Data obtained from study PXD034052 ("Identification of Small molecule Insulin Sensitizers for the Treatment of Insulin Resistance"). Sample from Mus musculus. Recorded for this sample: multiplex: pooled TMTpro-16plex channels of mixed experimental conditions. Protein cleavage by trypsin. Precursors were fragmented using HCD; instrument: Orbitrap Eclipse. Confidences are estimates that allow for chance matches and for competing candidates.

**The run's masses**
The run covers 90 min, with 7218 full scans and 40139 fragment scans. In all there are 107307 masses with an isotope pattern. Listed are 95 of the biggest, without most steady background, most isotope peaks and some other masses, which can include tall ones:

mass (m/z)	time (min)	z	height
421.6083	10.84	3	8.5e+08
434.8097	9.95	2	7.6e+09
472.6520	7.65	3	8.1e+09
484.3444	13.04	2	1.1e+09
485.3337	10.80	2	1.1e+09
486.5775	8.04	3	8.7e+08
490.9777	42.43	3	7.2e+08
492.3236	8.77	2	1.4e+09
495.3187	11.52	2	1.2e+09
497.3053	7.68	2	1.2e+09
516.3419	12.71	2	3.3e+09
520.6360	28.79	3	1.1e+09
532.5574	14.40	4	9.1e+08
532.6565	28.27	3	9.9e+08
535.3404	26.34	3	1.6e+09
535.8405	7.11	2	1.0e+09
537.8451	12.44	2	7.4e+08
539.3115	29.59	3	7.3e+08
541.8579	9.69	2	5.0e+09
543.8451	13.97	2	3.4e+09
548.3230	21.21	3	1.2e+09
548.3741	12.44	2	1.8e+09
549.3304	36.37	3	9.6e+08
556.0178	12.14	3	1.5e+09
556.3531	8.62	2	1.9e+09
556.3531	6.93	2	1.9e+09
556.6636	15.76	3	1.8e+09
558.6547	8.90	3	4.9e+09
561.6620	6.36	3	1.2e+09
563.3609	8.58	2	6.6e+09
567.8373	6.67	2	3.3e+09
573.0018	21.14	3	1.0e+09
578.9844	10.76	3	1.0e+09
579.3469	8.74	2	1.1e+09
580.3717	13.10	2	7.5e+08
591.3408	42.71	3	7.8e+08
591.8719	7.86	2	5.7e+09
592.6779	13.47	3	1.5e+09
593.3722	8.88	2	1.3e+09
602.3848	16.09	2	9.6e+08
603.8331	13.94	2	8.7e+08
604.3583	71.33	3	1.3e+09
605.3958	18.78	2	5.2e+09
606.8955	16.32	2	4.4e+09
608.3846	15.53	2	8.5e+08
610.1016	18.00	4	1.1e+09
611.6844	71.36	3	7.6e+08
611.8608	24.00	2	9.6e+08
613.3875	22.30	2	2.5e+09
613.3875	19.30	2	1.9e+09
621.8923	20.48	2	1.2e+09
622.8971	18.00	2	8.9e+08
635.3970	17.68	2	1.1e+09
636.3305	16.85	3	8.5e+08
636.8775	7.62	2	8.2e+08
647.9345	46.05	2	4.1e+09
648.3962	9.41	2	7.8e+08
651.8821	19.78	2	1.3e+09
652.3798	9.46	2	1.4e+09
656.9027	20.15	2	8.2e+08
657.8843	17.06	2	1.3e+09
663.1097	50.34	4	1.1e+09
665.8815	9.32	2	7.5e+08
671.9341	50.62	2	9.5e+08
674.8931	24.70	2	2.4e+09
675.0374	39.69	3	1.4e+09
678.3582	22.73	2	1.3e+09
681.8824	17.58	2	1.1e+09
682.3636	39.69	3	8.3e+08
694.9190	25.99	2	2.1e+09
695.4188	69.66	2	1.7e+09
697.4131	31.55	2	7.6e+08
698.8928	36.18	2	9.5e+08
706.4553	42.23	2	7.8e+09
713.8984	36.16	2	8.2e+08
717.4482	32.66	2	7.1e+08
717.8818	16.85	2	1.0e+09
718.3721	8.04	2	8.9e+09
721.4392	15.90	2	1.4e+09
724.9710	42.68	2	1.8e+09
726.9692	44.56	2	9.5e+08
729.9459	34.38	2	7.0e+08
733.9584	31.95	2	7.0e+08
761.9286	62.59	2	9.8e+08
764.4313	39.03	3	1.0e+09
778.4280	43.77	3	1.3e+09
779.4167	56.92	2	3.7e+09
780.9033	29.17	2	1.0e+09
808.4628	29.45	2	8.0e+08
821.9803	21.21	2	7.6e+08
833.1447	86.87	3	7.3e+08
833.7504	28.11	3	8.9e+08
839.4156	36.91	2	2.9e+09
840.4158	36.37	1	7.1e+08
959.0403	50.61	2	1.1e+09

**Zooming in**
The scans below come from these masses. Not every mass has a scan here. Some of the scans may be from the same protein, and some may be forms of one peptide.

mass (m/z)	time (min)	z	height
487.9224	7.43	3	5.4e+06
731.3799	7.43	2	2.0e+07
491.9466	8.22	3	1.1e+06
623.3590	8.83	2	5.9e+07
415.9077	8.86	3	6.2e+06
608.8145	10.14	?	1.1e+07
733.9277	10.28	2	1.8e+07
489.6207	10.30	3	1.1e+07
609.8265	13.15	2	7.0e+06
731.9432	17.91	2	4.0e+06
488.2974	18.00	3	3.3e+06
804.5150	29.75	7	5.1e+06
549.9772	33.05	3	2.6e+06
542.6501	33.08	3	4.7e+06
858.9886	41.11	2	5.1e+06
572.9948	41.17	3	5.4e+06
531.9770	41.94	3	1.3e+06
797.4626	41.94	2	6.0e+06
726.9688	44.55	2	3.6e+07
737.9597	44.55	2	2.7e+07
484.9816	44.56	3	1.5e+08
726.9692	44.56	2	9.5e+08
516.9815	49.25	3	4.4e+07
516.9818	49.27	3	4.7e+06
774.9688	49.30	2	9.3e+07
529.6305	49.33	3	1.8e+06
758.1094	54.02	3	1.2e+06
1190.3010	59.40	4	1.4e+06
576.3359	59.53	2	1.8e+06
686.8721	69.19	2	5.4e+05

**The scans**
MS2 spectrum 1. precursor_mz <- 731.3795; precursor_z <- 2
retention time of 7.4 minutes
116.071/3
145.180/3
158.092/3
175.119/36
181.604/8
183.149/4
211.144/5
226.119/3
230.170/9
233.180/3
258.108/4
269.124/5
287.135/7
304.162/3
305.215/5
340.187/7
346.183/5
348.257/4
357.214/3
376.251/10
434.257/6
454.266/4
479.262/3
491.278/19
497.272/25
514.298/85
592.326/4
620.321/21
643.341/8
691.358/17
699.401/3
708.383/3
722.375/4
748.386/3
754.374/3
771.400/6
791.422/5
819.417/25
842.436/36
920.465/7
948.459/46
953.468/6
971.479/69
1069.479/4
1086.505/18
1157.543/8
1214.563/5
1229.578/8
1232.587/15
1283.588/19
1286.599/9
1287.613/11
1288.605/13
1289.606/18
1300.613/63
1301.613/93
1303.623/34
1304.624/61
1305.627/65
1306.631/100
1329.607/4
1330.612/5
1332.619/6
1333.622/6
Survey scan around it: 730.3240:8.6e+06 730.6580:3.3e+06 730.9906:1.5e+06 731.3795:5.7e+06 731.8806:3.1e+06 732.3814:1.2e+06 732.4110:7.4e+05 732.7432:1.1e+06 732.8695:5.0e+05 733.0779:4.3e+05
Peptide candidates:
1. [+304.2071]-ADEAQEPLER: confident, 99%
Annotated peaks: 514.298 -> y4; 971.479 -> y8; 948.459 -> b6; 175.119 -> y1; 842.436 -> y7; 497.272 -> y4-NH3; 819.417 -> b5; 620.321 -> b3; 491.278 -> b2; 1086.505 -> y9; 691.358 -> b4; 376.251 -> b1; 643.341 -> y5; 287.135 -> y2-NH3; 920.465 -> a6; 340.187 -> int EPL; 953.468 -> y8-H2O; 771.400 -> y6; 791.422 -> a5; 211.144 -> int PL; 305.215 -> whole tag; 183.149 -> int PL-CO; 1069.479 -> y9-NH3; 348.257 -> a1; 722.375 -> p-H2O 2+; 592.326 -> a3; 258.108 -> int QE; 304.162 -> y2; 158.092 -> y1-NH3; 754.374 -> y6-NH3

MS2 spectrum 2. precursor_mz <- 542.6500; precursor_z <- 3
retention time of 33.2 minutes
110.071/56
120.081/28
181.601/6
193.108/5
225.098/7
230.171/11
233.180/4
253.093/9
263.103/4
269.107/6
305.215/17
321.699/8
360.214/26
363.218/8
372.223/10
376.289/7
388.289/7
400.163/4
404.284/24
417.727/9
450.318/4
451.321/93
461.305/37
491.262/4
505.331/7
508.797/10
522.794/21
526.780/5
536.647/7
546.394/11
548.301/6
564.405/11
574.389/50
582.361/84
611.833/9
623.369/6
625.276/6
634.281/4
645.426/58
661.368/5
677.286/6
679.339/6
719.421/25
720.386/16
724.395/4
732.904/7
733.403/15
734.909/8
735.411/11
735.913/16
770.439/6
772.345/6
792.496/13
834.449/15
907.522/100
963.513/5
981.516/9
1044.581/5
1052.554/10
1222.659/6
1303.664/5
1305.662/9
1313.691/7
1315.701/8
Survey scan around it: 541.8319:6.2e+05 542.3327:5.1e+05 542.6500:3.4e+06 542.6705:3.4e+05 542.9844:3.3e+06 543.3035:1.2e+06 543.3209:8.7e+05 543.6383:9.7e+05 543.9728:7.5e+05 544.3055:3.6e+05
Peptide candidates:
1. [+304.2071]-VGIAFDHMK[+304.2071]: confident, 99%
Annotated peaks: 907.522 -> b6; 451.321 -> y1; 582.361 -> y2; 645.426 -> b4; 110.071 -> imm. H; 574.389 -> b3; 461.305 -> b2; 120.081 -> imm. F; 360.214 -> y3 2+; 719.421 -> y3; 404.284 -> b1; 522.794 -> b7 2+; 305.215 -> whole tag; 834.449 -> y4; 792.496 -> b5; 546.394 -> a3; 1052.554 -> y6; 981.516 -> y5; 611.833 -> y8 2+; 417.727 -> y4 2+; 253.093 -> int DH; 376.289 -> a1; 536.647 -> p-H2O 3+; 225.098 -> int DH-CO; 1222.659 -> y8; 269.107 -> int HM; 963.513 -> y5-H2O; 1044.581 -> b7; 526.780 -> y6 2+; 491.262 -> y5 2+; 400.163 -> int FDH; 263.103 -> int FD

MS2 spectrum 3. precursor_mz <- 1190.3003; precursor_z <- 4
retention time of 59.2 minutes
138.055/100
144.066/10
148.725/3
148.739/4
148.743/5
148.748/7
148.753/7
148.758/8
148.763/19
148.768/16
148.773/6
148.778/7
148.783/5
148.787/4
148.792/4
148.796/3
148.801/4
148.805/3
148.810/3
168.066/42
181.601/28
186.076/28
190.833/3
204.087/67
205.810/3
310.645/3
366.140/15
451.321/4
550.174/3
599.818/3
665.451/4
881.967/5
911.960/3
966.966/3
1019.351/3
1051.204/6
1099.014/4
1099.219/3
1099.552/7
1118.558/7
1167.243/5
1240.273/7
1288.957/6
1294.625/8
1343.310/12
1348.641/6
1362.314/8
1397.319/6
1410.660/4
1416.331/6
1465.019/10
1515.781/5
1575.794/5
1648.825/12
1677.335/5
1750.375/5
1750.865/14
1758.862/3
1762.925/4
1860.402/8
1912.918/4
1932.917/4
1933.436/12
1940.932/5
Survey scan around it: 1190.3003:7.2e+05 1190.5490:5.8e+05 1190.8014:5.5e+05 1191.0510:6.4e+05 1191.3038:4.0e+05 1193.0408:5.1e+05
Peptide candidates: no peptide assigned

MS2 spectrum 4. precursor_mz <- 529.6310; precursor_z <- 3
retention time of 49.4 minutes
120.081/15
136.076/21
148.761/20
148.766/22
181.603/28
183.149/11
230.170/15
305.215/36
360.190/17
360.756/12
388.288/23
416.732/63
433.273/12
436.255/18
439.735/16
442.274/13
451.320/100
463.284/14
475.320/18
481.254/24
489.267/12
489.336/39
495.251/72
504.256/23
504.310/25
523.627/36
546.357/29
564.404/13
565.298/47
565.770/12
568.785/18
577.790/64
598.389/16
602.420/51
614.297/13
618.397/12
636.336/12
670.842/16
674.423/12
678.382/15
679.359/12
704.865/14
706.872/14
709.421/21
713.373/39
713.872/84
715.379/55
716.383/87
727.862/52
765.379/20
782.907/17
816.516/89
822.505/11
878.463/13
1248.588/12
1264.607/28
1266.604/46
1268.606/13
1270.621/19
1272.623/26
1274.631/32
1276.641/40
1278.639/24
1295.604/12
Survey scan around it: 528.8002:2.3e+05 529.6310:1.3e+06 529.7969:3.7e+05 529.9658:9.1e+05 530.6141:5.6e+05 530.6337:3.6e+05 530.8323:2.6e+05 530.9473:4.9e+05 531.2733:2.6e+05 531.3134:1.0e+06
Peptide candidates:
1. [+304.2071]-GIAYIEFK[+304.2071] with a calcium ion in place of two protons (+37.947 Da); the site is not settled: fairly confident, 90%
Annotated peaks: 451.320 -> y1; 305.215 -> whole tag; 523.627 -> p-H2O 3+; 546.357 -> b3; 136.076 -> imm. Y; 709.421 -> b4; 765.379 -> y3; 475.320 -> b2; 439.735 -> y4 2+; 598.389 -> y2; 120.081 -> imm. F; 878.463 -> y4; 822.505 -> b5

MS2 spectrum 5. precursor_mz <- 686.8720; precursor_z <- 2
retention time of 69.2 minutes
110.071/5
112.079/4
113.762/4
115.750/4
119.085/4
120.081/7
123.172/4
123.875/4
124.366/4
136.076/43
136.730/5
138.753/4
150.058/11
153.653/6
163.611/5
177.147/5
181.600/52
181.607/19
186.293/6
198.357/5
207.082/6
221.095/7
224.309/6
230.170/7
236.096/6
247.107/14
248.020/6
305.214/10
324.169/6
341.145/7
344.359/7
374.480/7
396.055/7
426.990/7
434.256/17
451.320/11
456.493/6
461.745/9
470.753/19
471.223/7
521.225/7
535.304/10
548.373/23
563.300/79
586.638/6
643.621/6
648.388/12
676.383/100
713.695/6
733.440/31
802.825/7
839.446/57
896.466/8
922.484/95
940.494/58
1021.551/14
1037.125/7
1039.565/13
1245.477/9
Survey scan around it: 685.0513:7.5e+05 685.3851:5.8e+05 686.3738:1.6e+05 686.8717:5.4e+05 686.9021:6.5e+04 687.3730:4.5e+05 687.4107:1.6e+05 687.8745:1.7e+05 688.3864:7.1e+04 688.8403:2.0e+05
Peptide candidates:
1. [+304.2071]-EELYTVLAM: confident, 99%
Annotated peaks: 676.383 -> b3; 922.484 -> b5-H2O; 563.300 -> b2; 940.494 -> b5; 839.446 -> b4; 136.076 -> imm. Y; 434.256 -> b1; 1021.551 -> b6-H2O; 1039.565 -> b6; 648.388 -> a3; 150.058 -> y1; 535.304 -> a2; 305.214 -> whole tag; 221.095 -> y2

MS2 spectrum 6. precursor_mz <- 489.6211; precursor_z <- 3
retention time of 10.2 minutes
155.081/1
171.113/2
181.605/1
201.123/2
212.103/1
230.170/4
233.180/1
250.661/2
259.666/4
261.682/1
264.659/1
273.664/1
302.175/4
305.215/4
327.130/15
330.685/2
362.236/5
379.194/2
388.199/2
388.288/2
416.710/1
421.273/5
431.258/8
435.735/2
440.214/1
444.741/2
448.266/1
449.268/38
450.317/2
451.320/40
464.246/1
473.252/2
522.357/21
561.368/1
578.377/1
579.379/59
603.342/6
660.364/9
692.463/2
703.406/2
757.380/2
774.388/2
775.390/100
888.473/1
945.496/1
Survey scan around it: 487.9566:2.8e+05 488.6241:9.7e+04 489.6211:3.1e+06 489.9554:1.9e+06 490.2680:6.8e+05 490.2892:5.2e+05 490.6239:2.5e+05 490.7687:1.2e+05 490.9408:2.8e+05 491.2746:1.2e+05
Peptide candidates:
1. [+304.2071]-GSPGGDLGAK[+304.2071]: confident, 99%
Annotated peaks: 775.390 -> b6; 579.379 -> y3; 451.320 -> y1; 449.268 -> b2; 522.357 -> y2; 327.130 -> int PGGD; 660.364 -> b5; 431.258 -> b2-H2O; 603.342 -> b4; 362.236 -> b1; 421.273 -> a2; 305.215 -> whole tag; 757.380 -> b6-H2O; 692.463 -> y4; 171.113 -> int LG; 212.103 -> int PGG; 261.682 -> y2 2+; 440.214 -> int PGGDL; 945.496 -> b8; 888.473 -> b7; 561.368 -> y3-H2O; 155.081 -> int PG

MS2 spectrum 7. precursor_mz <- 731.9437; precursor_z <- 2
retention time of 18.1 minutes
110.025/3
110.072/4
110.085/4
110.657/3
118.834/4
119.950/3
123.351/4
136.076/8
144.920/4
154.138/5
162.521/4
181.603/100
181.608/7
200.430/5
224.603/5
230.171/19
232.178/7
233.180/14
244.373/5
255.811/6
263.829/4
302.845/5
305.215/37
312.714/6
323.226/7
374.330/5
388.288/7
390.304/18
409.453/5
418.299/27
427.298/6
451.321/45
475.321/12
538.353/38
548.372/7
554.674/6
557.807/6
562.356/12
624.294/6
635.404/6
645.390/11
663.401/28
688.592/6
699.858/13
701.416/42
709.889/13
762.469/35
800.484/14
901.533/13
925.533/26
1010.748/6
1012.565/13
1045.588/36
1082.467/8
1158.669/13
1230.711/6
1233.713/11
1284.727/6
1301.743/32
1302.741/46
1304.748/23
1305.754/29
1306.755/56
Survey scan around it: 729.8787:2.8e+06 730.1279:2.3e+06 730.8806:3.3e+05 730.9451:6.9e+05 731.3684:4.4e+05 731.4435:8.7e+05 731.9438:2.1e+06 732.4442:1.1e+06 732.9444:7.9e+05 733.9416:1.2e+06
Peptide candidates:
1. [+304.2071]-IGSTVYSK[+304.2071]: confident, 99%
Annotated peaks: 451.321 -> y1; 701.416 -> y3; 538.353 -> y2; 305.215 -> whole tag; 1045.588 -> y7; 762.469 -> b5; 663.401 -> b4; 418.299 -> b1; 925.533 -> b6; 390.304 -> a1; 800.484 -> y4; 1012.565 -> b7; 901.533 -> y5; 475.321 -> b2; 562.356 -> b3; 645.390 -> b4-H2O; 136.076 -> imm. Y; 635.404 -> a4

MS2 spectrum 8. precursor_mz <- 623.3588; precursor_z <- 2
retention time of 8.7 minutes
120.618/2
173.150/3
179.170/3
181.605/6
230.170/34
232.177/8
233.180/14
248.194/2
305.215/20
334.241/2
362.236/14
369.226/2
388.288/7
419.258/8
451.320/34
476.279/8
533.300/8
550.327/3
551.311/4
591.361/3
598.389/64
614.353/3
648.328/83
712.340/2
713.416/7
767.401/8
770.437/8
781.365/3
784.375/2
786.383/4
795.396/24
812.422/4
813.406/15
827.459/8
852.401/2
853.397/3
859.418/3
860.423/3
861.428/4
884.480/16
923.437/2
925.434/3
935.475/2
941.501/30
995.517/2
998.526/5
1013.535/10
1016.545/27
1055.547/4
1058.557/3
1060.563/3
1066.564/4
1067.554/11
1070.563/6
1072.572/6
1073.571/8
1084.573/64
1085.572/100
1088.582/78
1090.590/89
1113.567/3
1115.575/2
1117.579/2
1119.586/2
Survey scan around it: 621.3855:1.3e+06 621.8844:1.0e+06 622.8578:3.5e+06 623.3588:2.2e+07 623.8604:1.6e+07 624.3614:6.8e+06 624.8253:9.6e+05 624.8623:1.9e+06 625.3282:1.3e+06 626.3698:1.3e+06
Peptide candidates:
1. [+304.2071]-GGGGDFK[+304.2071]: confident, 99%
Annotated peaks: 648.328 -> b5; 598.389 -> y2; 451.320 -> y1; 795.396 -> b6; 305.215 -> whole tag; 884.480 -> y6; 362.236 -> b1; 770.437 -> y4; 533.300 -> b4; 827.459 -> y5; 767.401 -> a6; 476.279 -> b3; 419.258 -> b2; 713.416 -> y3; 614.353 -> p-H2O 2+; 334.241 -> a1

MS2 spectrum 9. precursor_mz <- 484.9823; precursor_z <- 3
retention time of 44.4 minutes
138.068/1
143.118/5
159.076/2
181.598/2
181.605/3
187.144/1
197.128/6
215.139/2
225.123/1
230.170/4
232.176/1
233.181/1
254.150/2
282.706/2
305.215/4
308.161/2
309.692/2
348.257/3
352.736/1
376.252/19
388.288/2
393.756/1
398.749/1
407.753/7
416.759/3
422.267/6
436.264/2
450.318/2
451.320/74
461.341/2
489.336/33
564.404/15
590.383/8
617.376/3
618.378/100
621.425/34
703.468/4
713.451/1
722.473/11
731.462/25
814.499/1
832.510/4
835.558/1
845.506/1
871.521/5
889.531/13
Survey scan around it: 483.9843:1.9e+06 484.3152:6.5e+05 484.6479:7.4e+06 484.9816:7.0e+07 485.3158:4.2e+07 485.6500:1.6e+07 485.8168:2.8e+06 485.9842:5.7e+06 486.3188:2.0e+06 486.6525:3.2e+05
Peptide candidates:
1. [+304.2071]-ALELTGLK[+304.2071]: confident, 99%
Annotated peaks: 618.378 -> b3; 451.320 -> y1; 621.425 -> y3; 489.336 -> b2; 731.462 -> b4; 376.252 -> b1; 564.404 -> y2; 889.531 -> b6; 722.473 -> y4; 590.383 -> a3; 197.128 -> int LT-H2O; 871.521 -> b6-H2O; 305.215 -> whole tag; 832.510 -> b5; 703.468 -> a4; 348.257 -> a1; 461.341 -> a2; 159.076 -> int TG; 282.706 -> y2 2+; 215.139 -> int LT; 814.499 -> b5-H2O; 713.451 -> b4-H2O; 352.736 -> y4-H2O 2+; 835.558 -> y5; 187.144 -> int LT-CO

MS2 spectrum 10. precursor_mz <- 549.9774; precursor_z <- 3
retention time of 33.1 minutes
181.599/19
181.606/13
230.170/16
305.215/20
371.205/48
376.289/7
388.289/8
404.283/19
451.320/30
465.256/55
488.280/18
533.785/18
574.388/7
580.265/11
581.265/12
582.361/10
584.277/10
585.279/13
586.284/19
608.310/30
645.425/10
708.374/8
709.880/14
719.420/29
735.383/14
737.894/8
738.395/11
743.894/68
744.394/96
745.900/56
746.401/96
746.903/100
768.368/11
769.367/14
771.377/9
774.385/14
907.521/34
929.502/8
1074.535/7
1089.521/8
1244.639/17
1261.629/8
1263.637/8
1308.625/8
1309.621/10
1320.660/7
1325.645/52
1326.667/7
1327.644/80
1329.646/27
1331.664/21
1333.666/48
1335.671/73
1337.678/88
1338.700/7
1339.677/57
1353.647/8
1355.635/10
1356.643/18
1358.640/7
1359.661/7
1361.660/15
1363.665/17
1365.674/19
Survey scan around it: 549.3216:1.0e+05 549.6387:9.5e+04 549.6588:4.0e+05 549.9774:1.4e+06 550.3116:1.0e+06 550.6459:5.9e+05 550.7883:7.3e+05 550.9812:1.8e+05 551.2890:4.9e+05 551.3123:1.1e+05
Peptide candidates:
1. [+304.2071]-VGIAFDHMK[+304.2071] plus a sodium ion in place of a proton (+21.982 Da), site not determined: tentative, 40%
Annotated peaks: 451.320 -> y1; 719.420 -> y3; 305.215 -> whole tag; 404.283 -> b1; 533.785 -> b7 2+; 1244.639 -> y8; 582.361 -> y2; 645.425 -> b4; 929.502 -> b6; 1074.535 -> y6; 574.388 -> b3; 376.289 -> a1

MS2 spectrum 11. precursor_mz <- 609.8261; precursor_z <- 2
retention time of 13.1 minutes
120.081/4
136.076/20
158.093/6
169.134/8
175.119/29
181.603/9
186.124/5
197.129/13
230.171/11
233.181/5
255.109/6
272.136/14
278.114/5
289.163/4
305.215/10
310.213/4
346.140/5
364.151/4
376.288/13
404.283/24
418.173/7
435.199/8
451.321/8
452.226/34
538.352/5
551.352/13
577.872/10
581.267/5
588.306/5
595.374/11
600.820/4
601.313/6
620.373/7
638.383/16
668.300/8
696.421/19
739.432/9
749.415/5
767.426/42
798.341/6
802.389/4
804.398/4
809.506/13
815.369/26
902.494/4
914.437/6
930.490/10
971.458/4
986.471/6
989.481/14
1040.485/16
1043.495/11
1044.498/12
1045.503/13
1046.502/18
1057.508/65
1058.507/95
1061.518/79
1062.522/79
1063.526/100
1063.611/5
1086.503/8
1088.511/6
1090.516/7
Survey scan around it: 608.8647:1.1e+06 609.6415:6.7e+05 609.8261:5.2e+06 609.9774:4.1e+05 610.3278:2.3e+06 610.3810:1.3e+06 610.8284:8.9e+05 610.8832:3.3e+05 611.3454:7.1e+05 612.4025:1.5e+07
Peptide candidates:
1. [+304.2071]-VFSEYNR: confident, 99%
Annotated peaks: 767.426 -> b4; 452.226 -> y3; 175.119 -> y1; 815.369 -> y6; 404.283 -> b1; 136.076 -> imm. Y; 638.383 -> b3; 272.136 -> y2-NH3; 551.352 -> b2; 376.288 -> a1; 305.215 -> whole tag; 930.490 -> b5; 739.432 -> a4; 435.199 -> y3-NH3; 668.300 -> y5; 620.373 -> b3-H2O; 158.093 -> y1-NH3; 798.341 -> y6-NH3; 601.313 -> p-NH3 2+; 581.267 -> y4; 749.415 -> b4-H2O; 346.140 -> int FSE-H2O; 902.494 -> a5; 364.151 -> int FSE; 600.820 -> p-H2O 2+; 289.163 -> y2; 120.081 -> imm. F

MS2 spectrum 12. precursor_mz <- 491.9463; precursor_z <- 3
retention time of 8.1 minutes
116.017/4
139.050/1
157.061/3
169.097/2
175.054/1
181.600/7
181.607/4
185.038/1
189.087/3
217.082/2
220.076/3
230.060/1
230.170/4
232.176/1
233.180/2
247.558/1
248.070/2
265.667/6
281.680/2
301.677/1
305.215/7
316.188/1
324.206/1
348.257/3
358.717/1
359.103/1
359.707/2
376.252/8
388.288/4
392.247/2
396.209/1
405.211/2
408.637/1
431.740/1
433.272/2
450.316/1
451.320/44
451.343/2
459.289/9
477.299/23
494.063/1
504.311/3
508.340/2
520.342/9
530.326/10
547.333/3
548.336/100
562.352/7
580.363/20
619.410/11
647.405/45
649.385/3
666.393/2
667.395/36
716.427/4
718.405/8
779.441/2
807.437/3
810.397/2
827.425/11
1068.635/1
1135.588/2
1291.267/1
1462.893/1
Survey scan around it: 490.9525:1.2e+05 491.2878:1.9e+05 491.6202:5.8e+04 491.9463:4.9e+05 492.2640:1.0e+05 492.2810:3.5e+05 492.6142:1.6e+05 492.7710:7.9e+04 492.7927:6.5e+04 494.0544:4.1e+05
Peptide candidates:
1. [+304.2071]-ATAVC[+57.0215]SEK[+304.2071]: confident, 99%
Annotated peaks: 548.336 -> b3; 647.405 -> b4; 451.320 -> y1; 667.395 -> y3; 477.299 -> b2; 580.363 -> y2; 619.410 -> a4; 827.425 -> y4; 530.326 -> b3-H2O; 520.342 -> a3; 459.289 -> b2-H2O; 376.252 -> b1; 562.352 -> y2-H2O; 305.215 -> whole tag; 649.385 -> y3-H2O; 348.257 -> a1; 807.437 -> b5; 189.087 -> int SE-CO; 220.076 -> int C[+57.0215]S-CO; 281.680 -> y2-H2O 2+; 217.082 -> int SE; 405.211 -> y4-H2O 2+; 779.441 -> a5; 248.070 -> int C[+57.0215]S; 810.397 -> y4-NH3; 230.060 -> int C[+57.0215]S-H2O

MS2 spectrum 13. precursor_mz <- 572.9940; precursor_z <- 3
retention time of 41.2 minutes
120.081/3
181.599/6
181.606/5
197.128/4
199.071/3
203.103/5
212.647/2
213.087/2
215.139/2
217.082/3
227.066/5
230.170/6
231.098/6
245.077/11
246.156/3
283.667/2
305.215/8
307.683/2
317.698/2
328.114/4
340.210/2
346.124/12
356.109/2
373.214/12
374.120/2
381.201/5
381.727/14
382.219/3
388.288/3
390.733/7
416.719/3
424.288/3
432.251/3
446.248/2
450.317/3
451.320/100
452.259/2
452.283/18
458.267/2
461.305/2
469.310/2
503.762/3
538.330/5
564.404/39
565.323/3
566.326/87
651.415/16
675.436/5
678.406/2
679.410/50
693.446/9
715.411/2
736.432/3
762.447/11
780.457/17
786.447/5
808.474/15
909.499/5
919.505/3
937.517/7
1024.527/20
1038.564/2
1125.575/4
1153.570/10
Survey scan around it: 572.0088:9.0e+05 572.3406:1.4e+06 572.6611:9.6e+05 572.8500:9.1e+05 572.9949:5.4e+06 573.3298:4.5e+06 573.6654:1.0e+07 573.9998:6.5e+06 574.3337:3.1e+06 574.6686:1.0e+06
Peptide candidates:
1. [+304.2071]-FNITEDELK[+304.2071]: confident, 99%
Annotated peaks: 451.320 -> y1; 566.326 -> b2; 679.410 -> b3; 564.404 -> y2; 1024.527 -> b6; 452.283 -> b1; 780.457 -> b4; 651.415 -> a3; 808.474 -> y4; 346.124 -> int TED; 762.447 -> b4-H2O; 245.077 -> int ED; 1153.570 -> b7; 693.446 -> y3; 305.215 -> whole tag; 937.517 -> y5; 231.098 -> int TE; 909.499 -> b5; 538.330 -> a2; 227.066 -> int ED-H2O; 675.436 -> y3-H2O; 203.103 -> int TE-CO; 197.128 -> int IT-H2O; 1125.575 -> a7; 328.114 -> int TED-H2O; 424.288 -> a1; 120.081 -> imm. F; 919.505 -> y5-H2O; 217.082 -> int ED-CO; 356.109 -> int EDE-H2O; 215.139 -> int IT; 374.120 -> int EDE; 1038.564 -> y6; 213.087 -> int TE-H2O

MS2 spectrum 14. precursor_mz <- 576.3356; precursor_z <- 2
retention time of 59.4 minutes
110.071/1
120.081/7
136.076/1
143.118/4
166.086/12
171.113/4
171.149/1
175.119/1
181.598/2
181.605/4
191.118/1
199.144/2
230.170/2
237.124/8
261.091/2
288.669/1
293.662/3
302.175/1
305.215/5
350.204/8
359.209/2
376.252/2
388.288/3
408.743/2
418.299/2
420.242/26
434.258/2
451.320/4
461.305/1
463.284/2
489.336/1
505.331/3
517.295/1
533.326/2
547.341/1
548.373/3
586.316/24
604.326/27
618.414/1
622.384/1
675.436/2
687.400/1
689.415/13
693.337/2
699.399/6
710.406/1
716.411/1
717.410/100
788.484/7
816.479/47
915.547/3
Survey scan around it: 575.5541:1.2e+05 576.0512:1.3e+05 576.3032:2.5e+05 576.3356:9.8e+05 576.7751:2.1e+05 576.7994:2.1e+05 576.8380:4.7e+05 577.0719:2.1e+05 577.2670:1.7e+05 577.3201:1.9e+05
Peptide candidates:
1. [+304.2071]-DPSLVVAF: confident, 99%
Annotated peaks: 717.410 -> b4; 816.479 -> b5; 604.326 -> b3; 420.242 -> b1; 586.316 -> b3-H2O; 689.415 -> a4; 166.086 -> y1; 237.124 -> y2; 120.081 -> imm. F; 788.484 -> a5; 699.399 -> b4-H2O; 305.215 -> whole tag; 143.118 -> int VA-CO; 171.113 -> int VA; 915.547 -> b6; 199.144 -> int VV; 171.149 -> int VV-CO; 517.295 -> b2

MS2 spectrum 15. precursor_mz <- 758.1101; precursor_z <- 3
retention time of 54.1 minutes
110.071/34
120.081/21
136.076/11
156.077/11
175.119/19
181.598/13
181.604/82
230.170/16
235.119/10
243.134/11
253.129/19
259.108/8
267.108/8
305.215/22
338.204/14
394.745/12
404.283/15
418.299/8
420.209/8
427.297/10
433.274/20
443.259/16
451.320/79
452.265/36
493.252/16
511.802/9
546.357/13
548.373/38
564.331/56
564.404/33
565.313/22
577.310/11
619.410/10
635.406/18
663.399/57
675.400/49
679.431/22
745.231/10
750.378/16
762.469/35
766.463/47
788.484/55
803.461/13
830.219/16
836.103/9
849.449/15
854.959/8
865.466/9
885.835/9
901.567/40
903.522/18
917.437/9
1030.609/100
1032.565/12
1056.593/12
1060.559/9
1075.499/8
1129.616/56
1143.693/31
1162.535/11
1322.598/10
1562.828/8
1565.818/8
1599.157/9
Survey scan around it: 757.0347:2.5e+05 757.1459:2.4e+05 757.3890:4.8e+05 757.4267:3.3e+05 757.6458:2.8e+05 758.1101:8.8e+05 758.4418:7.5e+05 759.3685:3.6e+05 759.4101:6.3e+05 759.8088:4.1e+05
Peptide candidates:
1. [+304.2071]-QIELLEIPEHSDIK[+304.2071]: confident, 99%
Annotated peaks: 1030.609 -> b6; 451.320 -> y1; 1129.616 -> y7; 788.484 -> b4; 675.400 -> b3; 766.463 -> y4; 901.567 -> b5; 452.265 -> y5 2+; 110.071 -> imm. H; 564.404 -> y2; 1143.693 -> b7; 305.215 -> whole tag; 679.431 -> y3; 565.313 -> y7 2+; 433.274 -> b1; 903.522 -> y5; 443.259 -> y5-H2O 2+; 546.357 -> b2; 1032.565 -> y6; 243.134 -> int IE; 854.959 -> b12 2+; 267.108 -> int EH

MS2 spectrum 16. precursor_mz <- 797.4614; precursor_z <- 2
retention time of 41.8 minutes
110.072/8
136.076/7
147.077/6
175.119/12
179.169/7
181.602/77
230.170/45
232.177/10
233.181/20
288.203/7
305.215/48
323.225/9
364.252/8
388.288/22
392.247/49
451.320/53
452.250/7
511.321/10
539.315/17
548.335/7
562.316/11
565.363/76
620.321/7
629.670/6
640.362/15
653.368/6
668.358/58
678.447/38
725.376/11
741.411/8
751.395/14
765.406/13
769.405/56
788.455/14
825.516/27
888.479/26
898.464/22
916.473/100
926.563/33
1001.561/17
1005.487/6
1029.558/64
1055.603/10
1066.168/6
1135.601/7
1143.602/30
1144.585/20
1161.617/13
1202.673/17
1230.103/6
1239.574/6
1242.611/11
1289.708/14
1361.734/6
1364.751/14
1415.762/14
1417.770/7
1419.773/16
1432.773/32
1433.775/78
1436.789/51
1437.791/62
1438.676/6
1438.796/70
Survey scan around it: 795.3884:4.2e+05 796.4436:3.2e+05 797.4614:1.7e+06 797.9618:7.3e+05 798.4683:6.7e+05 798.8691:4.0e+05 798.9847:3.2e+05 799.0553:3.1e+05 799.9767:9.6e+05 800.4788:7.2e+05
Peptide candidates:
1. [+304.2071]-SFETFINK[+304.2071]: confident, 99%
Annotated peaks: 916.473 -> b5; 565.363 -> y2; 1029.558 -> b6; 668.358 -> b3; 769.405 -> b4; 451.320 -> y1; 392.247 -> b1; 305.215 -> whole tag; 678.447 -> y3; 926.563 -> y5; 1143.602 -> b7; 825.516 -> y4; 888.479 -> a5; 898.464 -> b5-H2O; 1001.561 -> a6; 539.315 -> b2; 1202.673 -> y7; 640.362 -> a3; 751.395 -> b4-H2O; 788.455 -> p-H2O 2+; 1055.603 -> y6; 511.321 -> a2; 364.252 -> a1; 741.411 -> a4; 548.335 -> y2-NH3

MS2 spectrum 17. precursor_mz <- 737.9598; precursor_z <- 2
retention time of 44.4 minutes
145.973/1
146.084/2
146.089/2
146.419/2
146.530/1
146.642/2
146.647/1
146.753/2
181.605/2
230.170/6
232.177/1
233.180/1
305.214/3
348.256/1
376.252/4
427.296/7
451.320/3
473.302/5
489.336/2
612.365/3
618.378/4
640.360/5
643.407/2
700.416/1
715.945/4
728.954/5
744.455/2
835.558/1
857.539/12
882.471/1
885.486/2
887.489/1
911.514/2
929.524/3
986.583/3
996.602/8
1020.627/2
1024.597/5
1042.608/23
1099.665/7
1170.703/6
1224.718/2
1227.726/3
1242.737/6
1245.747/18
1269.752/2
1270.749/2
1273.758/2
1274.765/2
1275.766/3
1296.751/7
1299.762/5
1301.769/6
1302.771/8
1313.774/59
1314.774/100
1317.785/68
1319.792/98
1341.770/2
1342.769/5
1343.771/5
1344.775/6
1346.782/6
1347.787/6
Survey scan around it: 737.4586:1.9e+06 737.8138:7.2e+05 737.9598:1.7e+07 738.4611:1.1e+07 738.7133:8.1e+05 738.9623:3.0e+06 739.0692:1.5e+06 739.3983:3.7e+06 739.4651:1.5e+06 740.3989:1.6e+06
Peptide candidates: not identified

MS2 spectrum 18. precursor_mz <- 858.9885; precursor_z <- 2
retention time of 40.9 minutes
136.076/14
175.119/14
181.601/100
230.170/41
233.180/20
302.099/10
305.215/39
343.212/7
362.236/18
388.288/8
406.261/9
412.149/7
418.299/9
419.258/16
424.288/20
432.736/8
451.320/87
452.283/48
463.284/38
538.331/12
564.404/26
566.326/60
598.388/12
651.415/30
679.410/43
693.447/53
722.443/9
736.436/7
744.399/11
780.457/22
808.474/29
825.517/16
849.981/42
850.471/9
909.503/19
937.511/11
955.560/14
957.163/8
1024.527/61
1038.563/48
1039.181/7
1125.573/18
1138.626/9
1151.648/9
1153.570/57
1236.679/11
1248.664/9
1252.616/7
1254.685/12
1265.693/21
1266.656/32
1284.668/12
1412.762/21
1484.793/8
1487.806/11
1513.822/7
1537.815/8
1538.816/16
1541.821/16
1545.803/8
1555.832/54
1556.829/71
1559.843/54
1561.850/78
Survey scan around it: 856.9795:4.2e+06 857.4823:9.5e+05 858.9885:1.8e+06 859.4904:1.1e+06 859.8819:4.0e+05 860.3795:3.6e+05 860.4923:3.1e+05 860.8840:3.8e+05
Same neutral mass as scan 13, in a different charge state and at about the same time. Recurring here: scan 13's b6, b7, y1, y2, y3, y4, y5 and y6.
Peptide candidates:
1. [+304.2071]-FNITEDELK[+304.2071]: confident, 99%
Annotated peaks: 451.320 -> y1; 1024.527 -> b6; 566.326 -> b2; 1153.570 -> b7; 693.447 -> y3; 452.283 -> b1; 1038.563 -> y6; 679.410 -> b3; 849.981 -> p-H2O 2+; 305.215 -> whole tag; 1266.656 -> b8; 651.415 -> a3; 808.474 -> y4; 564.404 -> y2; 780.457 -> b4; 1265.693 -> y8; 424.288 -> a1; 909.503 -> b5; 1125.573 -> a7; 538.331 -> a2; 937.511 -> y5; 1151.648 -> y7; 850.471 -> p-NH3 2+

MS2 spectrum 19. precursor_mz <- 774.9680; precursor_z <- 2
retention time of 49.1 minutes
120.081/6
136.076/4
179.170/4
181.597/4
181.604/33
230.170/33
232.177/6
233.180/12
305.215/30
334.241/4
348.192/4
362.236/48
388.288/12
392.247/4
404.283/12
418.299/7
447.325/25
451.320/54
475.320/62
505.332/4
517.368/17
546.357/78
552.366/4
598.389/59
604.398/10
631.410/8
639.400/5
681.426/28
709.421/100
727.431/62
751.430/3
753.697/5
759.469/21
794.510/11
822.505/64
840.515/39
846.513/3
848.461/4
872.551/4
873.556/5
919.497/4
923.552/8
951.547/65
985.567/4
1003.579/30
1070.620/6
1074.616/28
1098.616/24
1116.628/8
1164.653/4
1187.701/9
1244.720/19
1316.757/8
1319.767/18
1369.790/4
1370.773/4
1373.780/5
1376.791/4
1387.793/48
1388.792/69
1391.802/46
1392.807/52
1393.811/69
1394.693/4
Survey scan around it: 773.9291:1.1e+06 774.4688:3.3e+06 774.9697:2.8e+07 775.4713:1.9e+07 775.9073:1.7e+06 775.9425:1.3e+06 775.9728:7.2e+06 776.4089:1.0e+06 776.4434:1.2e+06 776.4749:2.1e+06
Against scan 4, the neutral mass is about 37.95 Da lighter. Recurring here: scan 4's b2, b3, b4, b5, y1 and y2. Shifted by that mass: scan 4's y3 to 727.431, y4 to 840.515.
Peptide candidates:
1. [+304.2071]-GIAYIEFK[+304.2071]: confident, 99%
Annotated peaks: 709.421 -> b4; 546.357 -> b3; 951.547 -> b6; 822.505 -> b5; 475.320 -> b2; 727.431 -> y3; 598.389 -> y2; 451.320 -> y1; 362.236 -> b1; 840.515 -> y4; 1003.579 -> y5; 305.215 -> whole tag; 1074.616 -> y6; 681.426 -> a4; 447.325 -> a2; 1098.616 -> b7; 794.510 -> a5; 1187.701 -> y7; 923.552 -> a6; 1070.620 -> a7; 120.081 -> imm. F; 985.567 -> y5-H2O; 136.076 -> imm. Y; 348.192 -> int IAY; 334.241 -> a1

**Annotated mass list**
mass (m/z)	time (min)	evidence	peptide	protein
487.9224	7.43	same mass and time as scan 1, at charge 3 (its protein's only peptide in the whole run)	[+304.2071]-ADEAQEPLER	Rnaseh2c (rests on one peptide)
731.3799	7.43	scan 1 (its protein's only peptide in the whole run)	[+304.2071]-ADEAQEPLER	Rnaseh2c (rests on one peptide)
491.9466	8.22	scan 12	[+304.2071]-ATAVC[+57.0215]SEK[+304.2071]	Synrg
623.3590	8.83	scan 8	[+304.2071]-GGGGDFK[+304.2071]	Ncl
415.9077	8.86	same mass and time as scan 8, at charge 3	[+304.2071]-GGGGDFK[+304.2071]	Ncl
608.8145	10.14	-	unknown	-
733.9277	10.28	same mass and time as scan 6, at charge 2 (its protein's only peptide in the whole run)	[+304.2071]-GSPGGDLGAK[+304.2071]	Nmt2 (rests on one peptide)
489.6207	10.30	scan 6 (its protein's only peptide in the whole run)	[+304.2071]-GSPGGDLGAK[+304.2071]	Nmt2 (rests on one peptide)
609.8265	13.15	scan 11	[+304.2071]-VFSEYNR	Elac2
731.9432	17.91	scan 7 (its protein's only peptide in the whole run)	[+304.2071]-IGSTVYSK[+304.2071]	Saal1 (rests on one peptide)
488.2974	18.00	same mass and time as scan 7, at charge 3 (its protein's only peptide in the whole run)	[+304.2071]-IGSTVYSK[+304.2071]	Saal1 (rests on one peptide)
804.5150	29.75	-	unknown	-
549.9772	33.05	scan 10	[+304.2071]-VGIAFDHMK[+304.2071] plus a sodium ion in place of a proton (+21.982 Da), site not determined (only a guess)	Elac2, if the peptide is right
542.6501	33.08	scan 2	[+304.2071]-VGIAFDHMK[+304.2071]	Elac2
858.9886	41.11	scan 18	[+304.2071]-FNITEDELK[+304.2071]	Ncl
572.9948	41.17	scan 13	[+304.2071]-FNITEDELK[+304.2071]	Ncl
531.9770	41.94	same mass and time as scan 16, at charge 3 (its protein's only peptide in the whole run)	[+304.2071]-SFETFINK[+304.2071]	Cul4a (rests on one peptide)
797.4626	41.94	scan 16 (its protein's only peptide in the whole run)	[+304.2071]-SFETFINK[+304.2071]	Cul4a (rests on one peptide)
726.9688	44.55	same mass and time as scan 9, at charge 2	[+304.2071]-ALELTGLK[+304.2071]	Ncl
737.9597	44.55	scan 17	unknown	-
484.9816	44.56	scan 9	[+304.2071]-ALELTGLK[+304.2071]	Ncl
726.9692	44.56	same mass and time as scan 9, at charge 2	[+304.2071]-ALELTGLK[+304.2071]	Ncl
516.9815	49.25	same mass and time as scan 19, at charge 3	[+304.2071]-GIAYIEFK[+304.2071]	Ncl
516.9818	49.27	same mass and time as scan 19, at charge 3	[+304.2071]-GIAYIEFK[+304.2071]	Ncl
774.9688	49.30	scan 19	[+304.2071]-GIAYIEFK[+304.2071]	Ncl
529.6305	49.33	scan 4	[+304.2071]-GIAYIEFK[+304.2071], carrying a calcium ion in place of two protons (+37.947 Da) at an undetermined site	Ncl
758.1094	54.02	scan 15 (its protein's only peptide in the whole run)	[+304.2071]-QIELLEIPEHSDIK[+304.2071]	Cwf19l1 (rests on one peptide)
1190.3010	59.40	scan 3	unknown	-
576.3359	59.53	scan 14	[+304.2071]-DPSLVVAF	Elac2
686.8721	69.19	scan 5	[+304.2071]-EELYTVLAM	Synrg

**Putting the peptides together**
- Scans 2, 11 and 14: 3 peptides of Zinc phosphodiesterase ELAC protein 2 (Elac2, Q80Y81). These scans cover residues 68-74, 232-239 and 739-747 of its 831 residues. Scan 10 may belong here too.
- Scans 4, 8, 9, 13, 18 and 19: 4 peptides of Nucleolin (Ncl, P09405). These scans cover residues 365-372, 404-412, 432-439 and 692-698 of its 707 residues.
- Scans 5 and 12: 2 peptides of Synergin gamma (Synrg, Q5SV85). These scans cover residues 351-359 and 1182-1189 of its 1306 residues.